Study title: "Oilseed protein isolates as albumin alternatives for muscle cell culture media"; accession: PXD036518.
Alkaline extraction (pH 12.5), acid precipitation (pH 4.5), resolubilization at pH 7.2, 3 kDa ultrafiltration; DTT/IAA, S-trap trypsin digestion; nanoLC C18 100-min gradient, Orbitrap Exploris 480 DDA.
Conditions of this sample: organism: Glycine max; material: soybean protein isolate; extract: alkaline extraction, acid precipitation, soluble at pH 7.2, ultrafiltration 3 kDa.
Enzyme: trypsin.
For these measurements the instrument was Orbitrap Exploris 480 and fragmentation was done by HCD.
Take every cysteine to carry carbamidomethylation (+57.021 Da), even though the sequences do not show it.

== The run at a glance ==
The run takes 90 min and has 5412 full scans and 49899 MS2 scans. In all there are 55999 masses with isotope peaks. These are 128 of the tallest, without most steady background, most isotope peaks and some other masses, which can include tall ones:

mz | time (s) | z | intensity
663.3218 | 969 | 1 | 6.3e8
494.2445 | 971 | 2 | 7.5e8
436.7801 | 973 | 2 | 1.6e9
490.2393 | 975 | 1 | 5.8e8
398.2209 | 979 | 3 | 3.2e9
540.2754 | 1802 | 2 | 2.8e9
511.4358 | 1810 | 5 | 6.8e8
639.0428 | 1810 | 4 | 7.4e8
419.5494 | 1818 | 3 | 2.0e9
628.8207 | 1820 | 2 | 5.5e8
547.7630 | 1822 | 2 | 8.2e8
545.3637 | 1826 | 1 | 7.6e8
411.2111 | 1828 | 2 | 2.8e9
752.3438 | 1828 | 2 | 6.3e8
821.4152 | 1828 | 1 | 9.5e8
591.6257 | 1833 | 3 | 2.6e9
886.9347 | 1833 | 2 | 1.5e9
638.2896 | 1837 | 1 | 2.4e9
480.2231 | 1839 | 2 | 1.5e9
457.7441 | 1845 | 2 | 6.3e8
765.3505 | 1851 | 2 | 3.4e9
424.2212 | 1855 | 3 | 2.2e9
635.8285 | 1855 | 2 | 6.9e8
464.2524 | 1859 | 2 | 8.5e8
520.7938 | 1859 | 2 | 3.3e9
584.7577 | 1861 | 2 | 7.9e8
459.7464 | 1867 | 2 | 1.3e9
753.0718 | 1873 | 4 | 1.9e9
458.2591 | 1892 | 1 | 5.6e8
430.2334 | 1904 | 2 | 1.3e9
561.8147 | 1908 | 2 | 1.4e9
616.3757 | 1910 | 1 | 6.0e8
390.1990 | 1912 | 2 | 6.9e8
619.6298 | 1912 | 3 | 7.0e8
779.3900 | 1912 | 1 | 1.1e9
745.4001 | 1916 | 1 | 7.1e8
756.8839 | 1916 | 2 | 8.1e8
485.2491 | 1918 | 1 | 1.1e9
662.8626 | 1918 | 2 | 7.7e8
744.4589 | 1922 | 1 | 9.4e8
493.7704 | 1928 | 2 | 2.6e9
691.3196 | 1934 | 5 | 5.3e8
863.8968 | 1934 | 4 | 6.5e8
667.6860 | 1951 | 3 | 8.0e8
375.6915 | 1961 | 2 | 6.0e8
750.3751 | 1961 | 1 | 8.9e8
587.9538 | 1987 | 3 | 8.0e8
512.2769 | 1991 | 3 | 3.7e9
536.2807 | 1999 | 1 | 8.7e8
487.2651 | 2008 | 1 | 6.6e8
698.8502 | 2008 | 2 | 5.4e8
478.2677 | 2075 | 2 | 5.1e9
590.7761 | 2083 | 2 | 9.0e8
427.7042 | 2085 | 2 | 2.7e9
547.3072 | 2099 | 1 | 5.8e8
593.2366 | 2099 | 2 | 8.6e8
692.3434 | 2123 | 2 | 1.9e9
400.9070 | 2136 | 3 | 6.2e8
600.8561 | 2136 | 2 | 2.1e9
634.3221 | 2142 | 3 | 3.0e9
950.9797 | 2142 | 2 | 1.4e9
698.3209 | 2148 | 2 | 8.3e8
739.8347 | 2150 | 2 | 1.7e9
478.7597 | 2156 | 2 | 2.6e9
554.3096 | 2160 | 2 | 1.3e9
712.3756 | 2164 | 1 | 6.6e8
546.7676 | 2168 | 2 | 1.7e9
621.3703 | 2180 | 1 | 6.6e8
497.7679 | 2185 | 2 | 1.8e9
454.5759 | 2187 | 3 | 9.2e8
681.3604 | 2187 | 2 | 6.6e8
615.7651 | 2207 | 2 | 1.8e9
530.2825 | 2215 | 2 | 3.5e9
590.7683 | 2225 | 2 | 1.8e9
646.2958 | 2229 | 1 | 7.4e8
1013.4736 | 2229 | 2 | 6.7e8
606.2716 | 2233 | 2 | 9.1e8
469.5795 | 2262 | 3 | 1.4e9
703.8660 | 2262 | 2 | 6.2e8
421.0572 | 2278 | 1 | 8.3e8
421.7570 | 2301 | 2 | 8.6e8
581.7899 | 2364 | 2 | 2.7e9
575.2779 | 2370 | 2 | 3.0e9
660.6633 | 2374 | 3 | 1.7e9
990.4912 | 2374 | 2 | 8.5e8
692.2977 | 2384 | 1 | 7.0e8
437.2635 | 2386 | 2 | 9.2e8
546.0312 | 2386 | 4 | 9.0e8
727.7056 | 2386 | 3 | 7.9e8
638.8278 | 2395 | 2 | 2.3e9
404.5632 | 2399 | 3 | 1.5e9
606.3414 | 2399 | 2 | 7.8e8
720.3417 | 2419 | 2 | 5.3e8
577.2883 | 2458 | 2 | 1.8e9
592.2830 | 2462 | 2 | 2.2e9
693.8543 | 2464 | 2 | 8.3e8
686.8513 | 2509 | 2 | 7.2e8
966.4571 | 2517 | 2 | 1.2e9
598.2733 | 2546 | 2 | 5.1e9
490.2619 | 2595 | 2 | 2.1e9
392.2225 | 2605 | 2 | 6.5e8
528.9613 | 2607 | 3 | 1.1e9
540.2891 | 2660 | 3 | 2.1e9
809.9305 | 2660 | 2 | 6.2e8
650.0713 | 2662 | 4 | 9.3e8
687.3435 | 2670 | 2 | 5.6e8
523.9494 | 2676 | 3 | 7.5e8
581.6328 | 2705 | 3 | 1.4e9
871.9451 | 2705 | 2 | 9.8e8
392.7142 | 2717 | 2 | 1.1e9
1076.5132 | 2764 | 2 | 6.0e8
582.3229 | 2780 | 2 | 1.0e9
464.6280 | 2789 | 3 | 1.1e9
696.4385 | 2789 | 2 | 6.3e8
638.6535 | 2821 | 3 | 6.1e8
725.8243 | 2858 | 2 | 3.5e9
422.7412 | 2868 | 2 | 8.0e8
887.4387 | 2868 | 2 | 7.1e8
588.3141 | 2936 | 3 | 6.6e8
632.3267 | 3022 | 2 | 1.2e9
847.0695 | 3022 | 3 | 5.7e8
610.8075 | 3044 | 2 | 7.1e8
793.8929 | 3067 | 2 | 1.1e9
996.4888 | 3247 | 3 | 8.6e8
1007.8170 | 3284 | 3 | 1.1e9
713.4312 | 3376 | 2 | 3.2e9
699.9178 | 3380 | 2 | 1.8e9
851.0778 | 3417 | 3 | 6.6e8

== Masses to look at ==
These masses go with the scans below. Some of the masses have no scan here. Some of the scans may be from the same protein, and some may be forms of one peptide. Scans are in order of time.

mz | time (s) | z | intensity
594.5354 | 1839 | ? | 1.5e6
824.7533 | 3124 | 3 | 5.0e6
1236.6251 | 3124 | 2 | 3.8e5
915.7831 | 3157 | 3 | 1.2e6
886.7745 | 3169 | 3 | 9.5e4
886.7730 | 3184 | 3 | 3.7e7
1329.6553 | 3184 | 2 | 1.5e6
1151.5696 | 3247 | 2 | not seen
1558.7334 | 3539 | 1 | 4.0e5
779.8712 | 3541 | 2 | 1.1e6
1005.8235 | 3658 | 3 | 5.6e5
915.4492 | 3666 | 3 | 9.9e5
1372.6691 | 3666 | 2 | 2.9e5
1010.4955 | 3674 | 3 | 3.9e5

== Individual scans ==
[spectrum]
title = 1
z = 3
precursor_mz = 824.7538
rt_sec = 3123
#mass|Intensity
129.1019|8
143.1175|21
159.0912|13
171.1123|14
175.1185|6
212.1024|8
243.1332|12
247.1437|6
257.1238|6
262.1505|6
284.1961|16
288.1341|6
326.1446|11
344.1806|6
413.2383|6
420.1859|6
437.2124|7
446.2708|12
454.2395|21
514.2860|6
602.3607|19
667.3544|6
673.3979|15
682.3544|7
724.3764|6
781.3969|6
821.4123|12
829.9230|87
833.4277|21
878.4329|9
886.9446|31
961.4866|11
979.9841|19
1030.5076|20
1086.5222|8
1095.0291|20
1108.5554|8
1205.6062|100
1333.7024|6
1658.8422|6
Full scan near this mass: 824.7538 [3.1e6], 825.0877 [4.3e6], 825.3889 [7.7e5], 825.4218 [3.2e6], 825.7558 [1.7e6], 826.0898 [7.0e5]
Likeliest peptide: GLIETWNPNNKPFQCAGVALSR
Conf.: 99%
Lower-ranked matches: none close
Source protein: Glycinin G1 (GY1, P04776)
Identified fragments: 175.1185 y1; 262.1505 y2; 446.2708 y4; 602.3607 y6; 673.3979 y7; 833.4277 y8; 961.4866 y9; 1108.5554 y10; 1205.6062 y11; 1333.7024 y12; 667.3544 y12++; 724.3764 y13++; 781.3969 y14++; 1658.8422 y15; 829.9230 y15++; 886.9446 y16++; 979.9841 y17++; 1030.5076 y18++; 1095.0291 y19++; 171.1123 b2; 284.1961 b3; 413.2383 b4; 514.2860 b5; 821.4123 y15-NH3++; 878.4329 y16-NH3++; 1086.5222 y19-NH3++; 682.3544 b6-H2O; 143.1175 a2; 212.1024 int. NP; 243.1332 int. IE; 288.1341 int. TW; 326.1446 int. NPN; 344.1806 int. IET; 454.2395 int. PNNK; 159.0912 imm(W)

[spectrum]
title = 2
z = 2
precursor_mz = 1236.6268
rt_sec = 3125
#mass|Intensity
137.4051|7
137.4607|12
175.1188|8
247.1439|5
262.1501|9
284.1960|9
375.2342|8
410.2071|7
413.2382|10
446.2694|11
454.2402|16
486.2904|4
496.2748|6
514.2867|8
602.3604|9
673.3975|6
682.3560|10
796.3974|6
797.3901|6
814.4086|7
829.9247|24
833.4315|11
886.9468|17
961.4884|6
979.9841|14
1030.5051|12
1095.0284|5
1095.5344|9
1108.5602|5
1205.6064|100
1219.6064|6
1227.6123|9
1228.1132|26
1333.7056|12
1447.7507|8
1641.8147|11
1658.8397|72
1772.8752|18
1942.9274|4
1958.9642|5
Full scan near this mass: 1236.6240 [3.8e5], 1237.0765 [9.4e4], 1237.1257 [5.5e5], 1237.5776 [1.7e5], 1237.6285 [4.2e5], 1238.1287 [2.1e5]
The same neutral mass as scan 1, at another charge and at about the same time. The peaks in common include scan 1's y11, y12, y15, y15++, y16++, y17++, y18++ and y19++.
Likeliest peptide: GLIETWNPNNKPFQCAGVALSR
Conf.: 99%
Lower-ranked matches: none close
Source protein: Glycinin G1 (GY1, P04776)
Identified fragments: 175.1188 y1; 262.1501 y2; 375.2342 y3; 446.2694 y4; 602.3604 y6; 673.3975 y7; 833.4315 y8; 961.4884 y9; 1108.5602 y10; 1205.6064 y11; 1333.7056 y12; 1447.7507 y13; 1658.8397 y15; 829.9247 y15++; 1772.8752 y16; 886.9468 y16++; 1958.9642 y17; 979.9841 y17++; 1030.5051 y18++; 1095.0284 y19++; 284.1960 b3; 413.2382 b4; 514.2867 b5; 814.4086 b7; 1641.8147 y15-NH3; 496.2748 b5-H2O; 682.3560 b6-H2O; 796.3974 b7-H2O; 486.2904 a5; 1227.6123 parent-H2O++; 1228.1132 parent-NH3++; 454.2402 int. PNNK; 1095.5344 y19++ iso1

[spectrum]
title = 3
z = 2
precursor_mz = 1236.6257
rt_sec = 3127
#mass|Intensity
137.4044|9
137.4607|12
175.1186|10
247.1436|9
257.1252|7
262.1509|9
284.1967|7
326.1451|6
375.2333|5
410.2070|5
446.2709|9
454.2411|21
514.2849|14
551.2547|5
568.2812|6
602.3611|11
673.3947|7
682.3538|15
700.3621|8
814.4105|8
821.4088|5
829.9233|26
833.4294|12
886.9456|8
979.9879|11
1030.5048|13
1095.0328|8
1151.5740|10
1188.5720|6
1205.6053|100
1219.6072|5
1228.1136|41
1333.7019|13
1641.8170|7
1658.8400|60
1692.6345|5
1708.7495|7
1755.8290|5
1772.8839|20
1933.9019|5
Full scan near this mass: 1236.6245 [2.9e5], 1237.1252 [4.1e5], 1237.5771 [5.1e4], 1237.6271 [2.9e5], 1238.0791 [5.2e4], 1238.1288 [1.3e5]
Same precursor as scan 2 and at about the same time. Shared peaks include scan 2's y12, y15, y15++, y16, y16++, y17++, y18++ and y19++.
Likeliest peptide: GLIETWNPNNKPFQCAGVALSR
Conf.: 99%
Lower-ranked matches: none close
Source protein: Glycinin G1 (GY1, P04776)
Identified fragments: 175.1186 y1; 262.1509 y2; 375.2333 y3; 446.2709 y4; 602.3611 y6; 673.3947 y7; 833.4294 y8; 1205.6053 y11; 1333.7019 y12; 1658.8400 y15; 829.9233 y15++; 1772.8839 y16; 886.9456 y16++; 979.9879 y17++; 1030.5048 y18++; 1095.0328 y19++; 1151.5740 y20++; 284.1967 b3; 514.2849 b5; 700.3621 b6; 814.4105 b7; 1188.5720 y11-NH3; 1641.8170 y15-NH3; 821.4088 y15-NH3++; 682.3538 b6-H2O; 1228.1136 parent-NH3++; 326.1451 int. NPN; 454.2411 int. PNNK

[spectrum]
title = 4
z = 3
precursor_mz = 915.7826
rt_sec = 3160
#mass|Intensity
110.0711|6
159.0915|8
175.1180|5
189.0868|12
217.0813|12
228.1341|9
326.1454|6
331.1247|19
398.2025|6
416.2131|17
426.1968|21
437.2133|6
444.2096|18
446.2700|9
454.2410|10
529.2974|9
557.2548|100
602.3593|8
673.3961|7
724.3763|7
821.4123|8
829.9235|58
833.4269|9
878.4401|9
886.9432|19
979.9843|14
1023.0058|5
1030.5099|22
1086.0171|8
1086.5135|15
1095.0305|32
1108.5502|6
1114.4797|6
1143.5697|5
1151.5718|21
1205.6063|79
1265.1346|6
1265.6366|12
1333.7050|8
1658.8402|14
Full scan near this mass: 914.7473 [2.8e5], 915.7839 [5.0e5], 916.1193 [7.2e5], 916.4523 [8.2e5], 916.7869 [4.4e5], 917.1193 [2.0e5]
Against scan 1, the neutral mass is about 273.09 Da heavier. The peaks in common include that scan's y12, y13++, y15, y15++, y16++, y17++, y18++ and y19++. Moved by the same mass: that scan's b2 to 444.2096 (b5 here).
Likeliest peptide: SEGGLIETWNPNNKPFQCAGVALSR
Conf.: 99%
Lower-ranked matches: none close
Source protein: Glycinin G1 (GY1, P04776)
Identified fragments: 175.1180 y1; 446.2700 y4; 602.3593 y6; 673.3961 y7; 833.4269 y8; 1108.5502 y10; 1205.6063 y11; 1333.7050 y12; 724.3763 y13++; 1658.8402 y15; 829.9235 y15++; 886.9432 y16++; 979.9843 y17++; 1030.5099 y18++; 1095.0305 y19++; 1151.5718 y20++; 1265.1346 y23++; 217.0813 b2; 331.1247 b4; 444.2096 b5; 821.4123 y15-NH3++; 878.4401 y16-NH3++; 1086.0171 y19-H2O++; 1086.5135 y19-NH3++; 426.1968 b5-H2O; 189.0868 a2; 416.2131 a5; 228.1341 int. GGL; 326.1454 int. NPN; 454.2410 int. PNNK; 159.0915 imm(W); 1265.6366 y23++ iso1

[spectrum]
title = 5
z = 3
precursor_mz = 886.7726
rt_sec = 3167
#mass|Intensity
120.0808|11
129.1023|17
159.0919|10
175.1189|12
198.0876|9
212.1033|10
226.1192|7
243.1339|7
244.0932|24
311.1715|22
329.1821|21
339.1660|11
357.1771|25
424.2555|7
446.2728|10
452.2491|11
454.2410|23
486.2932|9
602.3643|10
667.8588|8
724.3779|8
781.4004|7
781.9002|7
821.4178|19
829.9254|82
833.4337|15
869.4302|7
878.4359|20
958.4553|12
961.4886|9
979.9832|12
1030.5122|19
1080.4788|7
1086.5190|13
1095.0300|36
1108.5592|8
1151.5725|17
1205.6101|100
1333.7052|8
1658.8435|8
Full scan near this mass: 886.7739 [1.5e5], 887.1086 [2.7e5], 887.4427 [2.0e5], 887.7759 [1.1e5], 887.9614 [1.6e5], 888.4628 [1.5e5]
Compared with scan 4, the neutral mass is about 87.03 Da lighter. Shared peaks include scan 4's y12, y13++, y15, y15++, y17++, y18++, y19++ and y20++. Moved by the same mass: scan 4's b4 to 244.0932 (b3 here), b5 to 357.1771 (b4 here).
Likeliest peptide: EGGLIETWNPNNKPFQCAGVALSR
Conf.: 99%
Lower-ranked matches: none close
Source protein: Glycinin G1 (GY1, P04776)
Identified fragments: 175.1189 y1; 446.2728 y4; 602.3643 y6; 833.4337 y8; 961.4886 y9; 1108.5592 y10; 1205.6101 y11; 1333.7052 y12; 724.3779 y13++; 781.4004 y14++; 1658.8435 y15; 829.9254 y15++; 979.9832 y17++; 1030.5122 y18++; 1095.0300 y19++; 1151.5725 y20++; 244.0932 b3; 357.1771 b4; 821.4178 y15-NH3++; 878.4359 y16-NH3++; 1086.5190 y19-NH3++; 339.1660 b4-H2O; 452.2491 b5-H2O; 329.1821 a4; 212.1033 int. NP; 243.1339 int. IE; 454.2410 int. PNNK; 120.0808 imm(F); 159.0919 imm(W); 781.9002 y14++ iso1

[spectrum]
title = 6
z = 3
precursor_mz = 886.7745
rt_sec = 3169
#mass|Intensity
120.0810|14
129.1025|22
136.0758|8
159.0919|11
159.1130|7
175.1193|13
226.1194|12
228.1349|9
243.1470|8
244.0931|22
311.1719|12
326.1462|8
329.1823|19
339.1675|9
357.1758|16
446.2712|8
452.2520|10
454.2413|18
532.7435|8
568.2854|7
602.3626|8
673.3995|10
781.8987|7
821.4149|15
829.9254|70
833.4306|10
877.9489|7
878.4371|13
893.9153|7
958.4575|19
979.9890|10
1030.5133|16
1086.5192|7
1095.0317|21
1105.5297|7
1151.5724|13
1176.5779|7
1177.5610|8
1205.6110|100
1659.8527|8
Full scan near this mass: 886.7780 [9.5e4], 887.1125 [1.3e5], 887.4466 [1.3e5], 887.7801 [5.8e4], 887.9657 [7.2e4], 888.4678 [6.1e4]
Same precursor as scan 5 and at about the same time. Recurring here: that scan's y6, y8, y11, y15++, y17++, y18++, y19++ and y20++.
Likeliest peptide: EGGLIETWNPNNKPFQCAGVALSR
Conf.: 99%
Lower-ranked matches: none close
Source protein: Glycinin G1 (GY1, P04776)
Identified fragments: 175.1193 y1; 446.2712 y4; 602.3626 y6; 673.3995 y7; 833.4306 y8; 1205.6110 y11; 829.9254 y15++; 979.9890 y17++; 1030.5133 y18++; 1095.0317 y19++; 1151.5724 y20++; 244.0931 b3; 357.1758 b4; 821.4149 y15-NH3++; 877.9489 y16-H2O++; 878.4371 y16-NH3++; 1086.5192 y19-NH3++; 339.1675 b4-H2O; 452.2520 b5-H2O; 329.1823 a4; 228.1349 int. GGL; 243.1470 int. NK; 326.1462 int. NPN; 454.2413 int. PNNK; 120.0810 imm(F); 159.0919 imm(W)

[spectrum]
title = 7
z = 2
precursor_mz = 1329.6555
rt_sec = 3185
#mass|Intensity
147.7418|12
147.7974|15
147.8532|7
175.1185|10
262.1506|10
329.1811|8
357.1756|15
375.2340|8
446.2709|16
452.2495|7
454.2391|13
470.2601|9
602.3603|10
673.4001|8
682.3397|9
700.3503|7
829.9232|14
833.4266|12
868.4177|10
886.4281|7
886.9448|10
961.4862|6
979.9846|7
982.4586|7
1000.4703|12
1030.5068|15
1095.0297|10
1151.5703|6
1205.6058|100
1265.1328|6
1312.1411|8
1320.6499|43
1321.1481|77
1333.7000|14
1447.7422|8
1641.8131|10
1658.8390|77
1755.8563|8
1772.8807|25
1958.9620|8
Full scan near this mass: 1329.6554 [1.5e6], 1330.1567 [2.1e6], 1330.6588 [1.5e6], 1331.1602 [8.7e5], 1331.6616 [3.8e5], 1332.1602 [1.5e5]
The same neutral mass as scan 5, in a different charge state and at about the same time. The peaks in common include that scan's y11, y12, y15, y15++, y17++, y18++, y19++ and y20++.
Likeliest peptide: EGGLIETWNPNNKPFQCAGVALSR
Conf.: 99%
Lower-ranked matches: none close
Source protein: Glycinin G1 (GY1, P04776)
Identified fragments: 175.1185 y1; 262.1506 y2; 375.2340 y3; 446.2709 y4; 602.3603 y6; 673.4001 y7; 833.4266 y8; 961.4862 y9; 1205.6058 y11; 1333.7000 y12; 1447.7422 y13; 1658.8390 y15; 829.9232 y15++; 1772.8807 y16; 886.9448 y16++; 1958.9620 y17; 979.9846 y17++; 1030.5068 y18++; 1095.0297 y19++; 1151.5703 y20++; 1265.1328 y23++; 357.1756 b4; 470.2601 b5; 700.3503 b7; 886.4281 b8; 1000.4703 b9; 1641.8131 y15-NH3; 1755.8563 y16-NH3; 452.2495 b5-H2O; 682.3397 b7-H2O; 868.4177 b8-H2O; 982.4586 b9-H2O; 329.1811 a4; 1320.6499 parent-H2O++; 1321.1481 parent-NH3++; 454.2391 int. PNNK

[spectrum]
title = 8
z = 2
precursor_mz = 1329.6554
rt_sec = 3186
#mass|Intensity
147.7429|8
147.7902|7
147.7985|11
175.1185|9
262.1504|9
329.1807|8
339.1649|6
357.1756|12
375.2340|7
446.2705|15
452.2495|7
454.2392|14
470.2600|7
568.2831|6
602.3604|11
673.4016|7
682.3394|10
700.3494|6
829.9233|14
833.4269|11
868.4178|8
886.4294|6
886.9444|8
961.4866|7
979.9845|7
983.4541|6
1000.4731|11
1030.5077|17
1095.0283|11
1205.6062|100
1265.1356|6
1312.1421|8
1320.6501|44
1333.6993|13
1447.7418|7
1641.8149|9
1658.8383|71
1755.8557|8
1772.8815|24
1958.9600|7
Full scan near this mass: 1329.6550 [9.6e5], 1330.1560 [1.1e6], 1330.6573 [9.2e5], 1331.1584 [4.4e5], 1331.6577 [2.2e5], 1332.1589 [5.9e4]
Same precursor as scan 7 and at about the same time. The peaks in common include that scan's y15++, y16, y16++, y17, y17++, y18++, y19++ and y23++.
Likeliest peptide: EGGLIETWNPNNKPFQCAGVALSR
Conf.: 99%
Lower-ranked matches: none close
Source protein: Glycinin G1 (GY1, P04776)
Identified fragments: 175.1185 y1; 262.1504 y2; 375.2340 y3; 446.2705 y4; 602.3604 y6; 673.4016 y7; 833.4269 y8; 961.4866 y9; 1205.6062 y11; 1333.6993 y12; 1447.7418 y13; 1658.8383 y15; 829.9233 y15++; 1772.8815 y16; 886.9444 y16++; 1958.9600 y17; 979.9845 y17++; 1030.5077 y18++; 1095.0283 y19++; 1265.1356 y23++; 357.1756 b4; 470.2600 b5; 700.3494 b7; 886.4294 b8; 1000.4731 b9; 1641.8149 y15-NH3; 1755.8557 y16-NH3; 339.1649 b4-H2O; 452.2495 b5-H2O; 682.3394 b7-H2O; 868.4178 b8-H2O; 329.1807 a4; 1320.6501 parent-H2O++; 454.2392 int. PNNK

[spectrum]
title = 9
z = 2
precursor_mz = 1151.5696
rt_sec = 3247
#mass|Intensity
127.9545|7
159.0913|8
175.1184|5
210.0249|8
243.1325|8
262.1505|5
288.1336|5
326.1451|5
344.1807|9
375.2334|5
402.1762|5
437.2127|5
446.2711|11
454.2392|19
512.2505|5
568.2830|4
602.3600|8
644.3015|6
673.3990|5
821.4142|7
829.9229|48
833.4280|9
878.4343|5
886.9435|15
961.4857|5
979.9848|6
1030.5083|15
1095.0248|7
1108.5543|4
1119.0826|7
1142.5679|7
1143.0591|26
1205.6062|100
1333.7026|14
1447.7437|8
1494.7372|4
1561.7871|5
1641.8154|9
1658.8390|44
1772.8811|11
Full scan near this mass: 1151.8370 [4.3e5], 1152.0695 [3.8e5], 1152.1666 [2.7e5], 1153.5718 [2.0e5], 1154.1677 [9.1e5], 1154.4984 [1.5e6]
Compared with scan 3, the neutral mass is about 170.11 Da lighter. Recurring here: scan 3's y12, y15, y15++, y16, y16++, y17++, y18++ and y19++. Moved by the same mass: that scan's b5 to 344.1807 (b3 here), b7 to 644.3015 (b5 here).
Likeliest peptide: IETWNPNNKPFQCAGVALSR
Conf.: 99%
Lower-ranked matches: none close
Source protein: Glycinin G1 (GY1, P04776) (or a close relative)
Identified fragments: 175.1184 y1; 262.1505 y2; 375.2334 y3; 446.2711 y4; 602.3600 y6; 673.3990 y7; 833.4280 y8; 961.4857 y9; 1108.5543 y10; 1205.6062 y11; 1333.7026 y12; 1447.7437 y13; 1561.7871 y14; 1658.8390 y15; 829.9229 y15++; 1772.8811 y16; 886.9435 y16++; 979.9848 y17++; 1030.5083 y18++; 1095.0248 y19++; 243.1325 b2; 344.1807 b3; 644.3015 b5; 1641.8154 y15-NH3; 821.4142 y15-NH3++; 878.4343 y16-NH3++; 512.2505 b4-H2O; 1142.5679 parent-H2O++; 1143.0591 parent-NH3++; 288.1336 int. TW; 326.1451 int. NPN; 402.1762 int. TWN; 454.2392 int. PNNK; 159.0913 imm(W)

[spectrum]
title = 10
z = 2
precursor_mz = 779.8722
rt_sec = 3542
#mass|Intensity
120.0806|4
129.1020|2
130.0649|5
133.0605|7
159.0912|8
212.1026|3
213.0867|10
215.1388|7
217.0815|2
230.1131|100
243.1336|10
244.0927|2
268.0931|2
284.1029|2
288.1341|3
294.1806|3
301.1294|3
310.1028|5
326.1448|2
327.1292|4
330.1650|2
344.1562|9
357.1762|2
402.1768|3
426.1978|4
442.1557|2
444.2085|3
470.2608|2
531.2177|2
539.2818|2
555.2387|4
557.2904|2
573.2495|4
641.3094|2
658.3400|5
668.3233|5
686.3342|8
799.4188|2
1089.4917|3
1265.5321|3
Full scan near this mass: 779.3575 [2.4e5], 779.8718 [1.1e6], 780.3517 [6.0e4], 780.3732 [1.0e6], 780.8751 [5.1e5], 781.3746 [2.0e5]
Likeliest peptide: IESEGGLIETWNPN
Conf.: 99%
Lower-ranked matches: none close
Source protein: Glycinin G1 (GY1, P04776)
Identified fragments: 133.0605 y1; 230.1131 y2; 344.1562 y3; 243.1336 b2; 330.1650 b3; 573.2495 b6; 686.3342 b7; 799.4188 b8; 212.1026 y2-H2O; 213.0867 y2-NH3; 326.1448 y3-H2O; 327.1292 y3-NH3; 555.2387 b6-H2O; 668.3233 b7-H2O; 215.1388 a2; 658.3400 a7; 217.0815 int. ES; 244.0927 int. EGG; 288.1341 int. TW; 301.1294 int. WN; 357.1762 int. EGGL; 402.1768 int. TWN; 531.2177 int. ETWN; 159.0912 imm(W)

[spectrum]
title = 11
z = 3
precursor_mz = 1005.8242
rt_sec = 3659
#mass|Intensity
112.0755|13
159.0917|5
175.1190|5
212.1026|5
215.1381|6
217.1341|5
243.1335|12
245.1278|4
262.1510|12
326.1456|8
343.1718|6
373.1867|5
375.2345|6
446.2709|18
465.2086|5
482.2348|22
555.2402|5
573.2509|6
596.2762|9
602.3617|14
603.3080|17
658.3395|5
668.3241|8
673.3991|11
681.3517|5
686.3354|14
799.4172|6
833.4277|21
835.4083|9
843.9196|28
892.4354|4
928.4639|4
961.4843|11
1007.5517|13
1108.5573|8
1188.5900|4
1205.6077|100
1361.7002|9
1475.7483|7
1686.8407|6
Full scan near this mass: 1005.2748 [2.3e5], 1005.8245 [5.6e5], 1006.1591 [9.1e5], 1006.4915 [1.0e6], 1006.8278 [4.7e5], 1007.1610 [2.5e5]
Relative to scan 4, the neutral mass is about 270.12 Da heavier. The peaks in common include that scan's y1, y4, y6, y7, y8, y10 and y11.
Likeliest peptide: IESEGGLIETWNPNNK(+27.99)PFQCAGVALSR
Conf.: 90%
Lower-ranked matches: none close
Source protein: Glycinin G1 (GY1, P04776)
Identified fragments: 175.1190 y1; 262.1510 y2; 375.2345 y3; 446.2709 y4; 602.3617 y6; 673.3991 y7; 833.4277 y8; 961.4843 y9; 1108.5573 y10; 1205.6077 y11; 603.3080 y11++; 1361.7002 y12; 681.3517 y12++; 1475.7483 y13; 1686.8407 y15; 843.9196 y15++; 243.1335 b2; 573.2509 b6; 686.3354 b7; 799.4172 b8; 928.4639 b9; 1188.5900 y11-NH3; 835.4083 y15-NH3++; 892.4354 y16-NH3++; 555.2402 b6-H2O; 668.3241 b7-H2O; 215.1381 a2; 658.3395 a7; 212.1026 int. NP; 217.1341 int. PF-CO; 245.1278 int. PF; 326.1456 int. NPN; 373.1867 int. PFQ; 482.2348 int. PNNK(+27.99); 159.0917 imm(W)

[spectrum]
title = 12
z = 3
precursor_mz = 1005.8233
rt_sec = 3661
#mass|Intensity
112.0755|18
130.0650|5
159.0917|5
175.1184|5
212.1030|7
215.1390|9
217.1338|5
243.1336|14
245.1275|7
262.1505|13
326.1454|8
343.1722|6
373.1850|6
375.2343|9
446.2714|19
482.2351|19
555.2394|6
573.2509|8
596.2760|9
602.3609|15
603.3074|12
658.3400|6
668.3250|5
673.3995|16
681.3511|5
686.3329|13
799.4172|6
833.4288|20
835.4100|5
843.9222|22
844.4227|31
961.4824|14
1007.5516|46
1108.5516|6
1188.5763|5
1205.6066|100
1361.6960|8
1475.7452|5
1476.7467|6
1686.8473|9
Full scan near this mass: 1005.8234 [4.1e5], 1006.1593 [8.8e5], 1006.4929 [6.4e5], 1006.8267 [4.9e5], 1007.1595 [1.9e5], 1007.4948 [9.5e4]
The same precursor as scan 11 and at about the same time. Recurring here: scan 11's y10, y11, y11++, y12, y12++, y13, y15 and y15++.
Likeliest peptide: IESEGGLIETWNPNNK(+27.99)PFQCAGVALSR
Conf.: 90%
Lower-ranked matches: none close
Source protein: Glycinin G1 (GY1, P04776)
Identified fragments: 175.1184 y1; 262.1505 y2; 375.2343 y3; 446.2714 y4; 602.3609 y6; 673.3995 y7; 833.4288 y8; 961.4824 y9; 1108.5516 y10; 1205.6066 y11; 603.3074 y11++; 1361.6960 y12; 681.3511 y12++; 1475.7452 y13; 1686.8473 y15; 843.9222 y15++; 243.1336 b2; 573.2509 b6; 686.3329 b7; 799.4172 b8; 1188.5763 y11-NH3; 835.4100 y15-NH3++; 555.2394 b6-H2O; 668.3250 b7-H2O; 215.1390 a2; 658.3400 a7; 212.1030 int. NP; 217.1338 int. PF-CO; 245.1275 int. PF; 326.1454 int. NPN; 373.1850 int. PFQ; 482.2351 int. PNNK(+27.99); 159.0917 imm(W); 844.4227 y15++ iso1; 1476.7467 y13 iso1

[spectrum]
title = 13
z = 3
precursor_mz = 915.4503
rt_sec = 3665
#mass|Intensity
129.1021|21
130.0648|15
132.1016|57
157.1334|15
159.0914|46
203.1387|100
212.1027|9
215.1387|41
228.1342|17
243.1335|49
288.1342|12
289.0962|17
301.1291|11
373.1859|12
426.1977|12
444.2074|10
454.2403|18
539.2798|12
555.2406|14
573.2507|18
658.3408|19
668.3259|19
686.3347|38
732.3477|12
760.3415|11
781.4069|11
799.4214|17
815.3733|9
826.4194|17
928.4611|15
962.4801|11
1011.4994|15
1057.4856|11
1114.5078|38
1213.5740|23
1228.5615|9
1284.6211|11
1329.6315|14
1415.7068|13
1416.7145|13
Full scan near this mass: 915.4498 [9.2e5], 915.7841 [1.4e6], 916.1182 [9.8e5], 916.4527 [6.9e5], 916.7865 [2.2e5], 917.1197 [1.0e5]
Against scan 10, this peptide measures about 1185.60 Da heavier. Recurring here: that scan's b2, b6, b7 and b8. Shifted by that mass: that scan's y2 to 1415.7068 (y13 here).
Likeliest peptide: IESEGGLIETWNPNNKPFQCAGVAL
Conf.: 90%
Lower-ranked matches: none close
Source protein: Glycinin G1 (GY1, P04776)
Identified fragments: 132.1016 y1; 203.1387 y2; 962.4801 y9; 1415.7068 y13; 243.1335 b2; 573.2507 b6; 686.3347 b7; 799.4214 b8; 928.4611 b9; 1329.6315 b12; 555.2406 b6-H2O; 668.3259 b7-H2O; 781.4069 b8-H2O; 1011.4994 b10-H2O; 215.1387 a2; 658.3408 a7; 212.1027 int. NP; 228.1342 int. GGL; 288.1342 int. TW; 289.0962 int. QC; 301.1291 int. WN; 373.1859 int. PFQ; 454.2403 int. PNNK; 159.0914 imm(W); 1416.7145 y13 iso1

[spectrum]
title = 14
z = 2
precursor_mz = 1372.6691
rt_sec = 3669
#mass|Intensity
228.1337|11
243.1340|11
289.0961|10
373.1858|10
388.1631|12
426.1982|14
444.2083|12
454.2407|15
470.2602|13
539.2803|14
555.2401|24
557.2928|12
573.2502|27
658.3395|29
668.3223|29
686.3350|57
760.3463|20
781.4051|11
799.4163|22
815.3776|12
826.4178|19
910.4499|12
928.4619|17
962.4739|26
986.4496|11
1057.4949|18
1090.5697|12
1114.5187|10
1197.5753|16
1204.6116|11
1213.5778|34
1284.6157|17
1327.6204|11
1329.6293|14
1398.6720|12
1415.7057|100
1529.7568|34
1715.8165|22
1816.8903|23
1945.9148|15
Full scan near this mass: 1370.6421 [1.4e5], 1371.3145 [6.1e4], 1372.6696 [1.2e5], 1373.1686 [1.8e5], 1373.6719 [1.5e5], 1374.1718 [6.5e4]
Same neutral mass as scan 13, at another charge and at about the same time. Shared peaks include scan 13's b2, b6, b7, b8, b9, b12, y9 and y13.
Likeliest peptide: IESEGGLIETWNPNNKPFQCAGVAL
Conf.: 90%
Lower-ranked matches: none close
Source protein: Glycinin G1 (GY1, P04776)
Identified fragments: 962.4739 y9; 1090.5697 y10; 1204.6116 y11; 1415.7057 y13; 1529.7568 y14; 1715.8165 y15; 1816.8903 y16; 1945.9148 y17; 243.1340 b2; 573.2502 b6; 686.3350 b7; 799.4163 b8; 928.4619 b9; 1329.6293 b12; 1398.6720 y13-NH3; 555.2401 b6-H2O; 668.3223 b7-H2O; 781.4051 b8-H2O; 910.4499 b9-H2O; 1197.5753 b11-H2O; 658.3395 a7; 228.1337 int. GGL; 289.0961 int. QC; 373.1858 int. PFQ; 388.1631 int. CAGV; 454.2407 int. PNNK

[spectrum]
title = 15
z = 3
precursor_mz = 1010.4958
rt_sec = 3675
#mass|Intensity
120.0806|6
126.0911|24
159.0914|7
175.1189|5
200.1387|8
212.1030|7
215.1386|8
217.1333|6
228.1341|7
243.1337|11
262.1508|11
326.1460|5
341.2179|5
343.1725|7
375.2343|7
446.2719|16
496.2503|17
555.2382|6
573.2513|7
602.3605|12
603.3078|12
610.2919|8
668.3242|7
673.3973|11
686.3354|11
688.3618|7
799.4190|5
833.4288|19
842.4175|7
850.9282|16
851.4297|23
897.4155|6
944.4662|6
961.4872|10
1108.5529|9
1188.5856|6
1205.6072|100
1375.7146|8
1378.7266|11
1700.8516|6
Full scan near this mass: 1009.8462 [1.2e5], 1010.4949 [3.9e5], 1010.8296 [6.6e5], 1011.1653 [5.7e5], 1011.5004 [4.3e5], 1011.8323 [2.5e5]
Compared with scan 11, this peptide measures about 14.01 Da heavier. Shared peaks include that scan's y4, y6, y7, y8, y9, y10, y11 and y11++. Shifted by that mass, divided by the ion's charge: scan 11's y12 to 1375.7146, y12++ to 688.3618, y15 to 1700.8516, y15++ to 850.9282.
Likeliest peptide: IESEGGLIETWNPNNK(+42.01)PFQCAGVALSR
Conf.: 90%
Lower-ranked matches: none close
Source protein: Glycinin G1 (GY1, P04776)
Identified fragments: 175.1189 y1; 262.1508 y2; 375.2343 y3; 446.2719 y4; 602.3605 y6; 673.3973 y7; 833.4288 y8; 961.4872 y9; 1108.5529 y10; 1205.6072 y11; 603.3078 y11++; 1375.7146 y12; 688.3618 y12++; 1700.8516 y15; 850.9282 y15++; 243.1337 b2; 573.2513 b6; 686.3354 b7; 799.4190 b8; 944.4662 y9-NH3; 1188.5856 y11-NH3; 842.4175 y15-NH3++; 555.2382 b6-H2O; 668.3242 b7-H2O; 215.1386 a2; 212.1030 int. NP; 228.1341 int. GGL; 326.1460 int. NPN; 341.2179 int. GGLI; 496.2503 int. PNNK(+42.01); 120.0806 imm(F); 126.0911 imm(K(ac)-NH3); 159.0914 imm(W); 851.4297 y15++ iso1

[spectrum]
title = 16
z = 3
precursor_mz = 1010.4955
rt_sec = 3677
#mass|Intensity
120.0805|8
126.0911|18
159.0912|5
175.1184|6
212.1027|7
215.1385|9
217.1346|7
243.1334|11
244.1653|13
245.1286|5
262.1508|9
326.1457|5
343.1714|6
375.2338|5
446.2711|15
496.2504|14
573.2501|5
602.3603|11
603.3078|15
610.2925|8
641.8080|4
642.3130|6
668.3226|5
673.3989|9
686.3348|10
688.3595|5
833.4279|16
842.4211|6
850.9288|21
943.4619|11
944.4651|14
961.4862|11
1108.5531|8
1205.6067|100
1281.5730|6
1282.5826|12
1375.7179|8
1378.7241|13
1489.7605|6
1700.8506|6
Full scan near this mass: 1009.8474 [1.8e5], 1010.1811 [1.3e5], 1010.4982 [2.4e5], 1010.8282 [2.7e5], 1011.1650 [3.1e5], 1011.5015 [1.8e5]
Same precursor as scan 15 and at about the same time. The peaks in common include scan 15's y9, y10, y11, y11++, y12, y12++, y15 and y15++.
Likeliest peptide: IESEGGLIETWNPNNK(+42.01)PFQCAGVALSR
Conf.: 90%
Lower-ranked matches: none close
Source protein: Glycinin G1 (GY1, P04776)
Identified fragments: 175.1184 y1; 262.1508 y2; 375.2338 y3; 446.2711 y4; 602.3603 y6; 673.3989 y7; 833.4279 y8; 961.4862 y9; 1108.5531 y10; 1205.6067 y11; 603.3078 y11++; 1375.7179 y12; 688.3595 y12++; 1489.7605 y13; 1700.8506 y15; 850.9288 y15++; 243.1334 b2; 573.2501 b6; 686.3348 b7; 944.4651 y9-NH3; 842.4211 y15-NH3++; 668.3226 b7-H2O; 215.1385 a2; 212.1027 int. NP; 217.1346 int. PF-CO; 245.1286 int. PF; 326.1457 int. NPN; 496.2504 int. PNNK(+42.01); 120.0805 imm(F); 126.0911 imm(K(ac)-NH3); 159.0912 imm(W)

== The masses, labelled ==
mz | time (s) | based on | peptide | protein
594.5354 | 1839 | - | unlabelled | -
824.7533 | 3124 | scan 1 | GLIETWNPNNKPFQCAGVALSR | GY1
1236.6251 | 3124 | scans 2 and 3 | GLIETWNPNNKPFQCAGVALSR | GY1
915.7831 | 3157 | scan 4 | SEGGLIETWNPNNKPFQCAGVALSR | GY1
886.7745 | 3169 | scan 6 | EGGLIETWNPNNKPFQCAGVALSR | GY1
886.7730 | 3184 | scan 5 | EGGLIETWNPNNKPFQCAGVALSR | GY1
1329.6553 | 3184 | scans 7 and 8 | EGGLIETWNPNNKPFQCAGVALSR | GY1
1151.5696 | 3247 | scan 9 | IETWNPNNKPFQCAGVALSR | GY1 (or a close relative)
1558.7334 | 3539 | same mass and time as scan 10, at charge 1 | IESEGGLIETWNPN | GY1
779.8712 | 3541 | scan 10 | IESEGGLIETWNPN | GY1
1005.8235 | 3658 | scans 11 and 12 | IESEGGLIETWNPNNK(+27.99)PFQCAGVALSR | GY1
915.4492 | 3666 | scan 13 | IESEGGLIETWNPNNKPFQCAGVAL | GY1
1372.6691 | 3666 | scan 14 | IESEGGLIETWNPNNKPFQCAGVAL | GY1
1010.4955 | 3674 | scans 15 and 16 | IESEGGLIETWNPNNK(+42.01)PFQCAGVALSR | GY1

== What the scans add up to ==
- Scans 1, 2, 3, 4, 5, 6, 7, 8, 9, 10, 11, 12, 13, 14, 15 and 16: 7 peptides of Glycinin G1 (GY1, P04776). These scans cover residues 45-71 of its 495 residues. 1 of the peptides could also come from a close relative.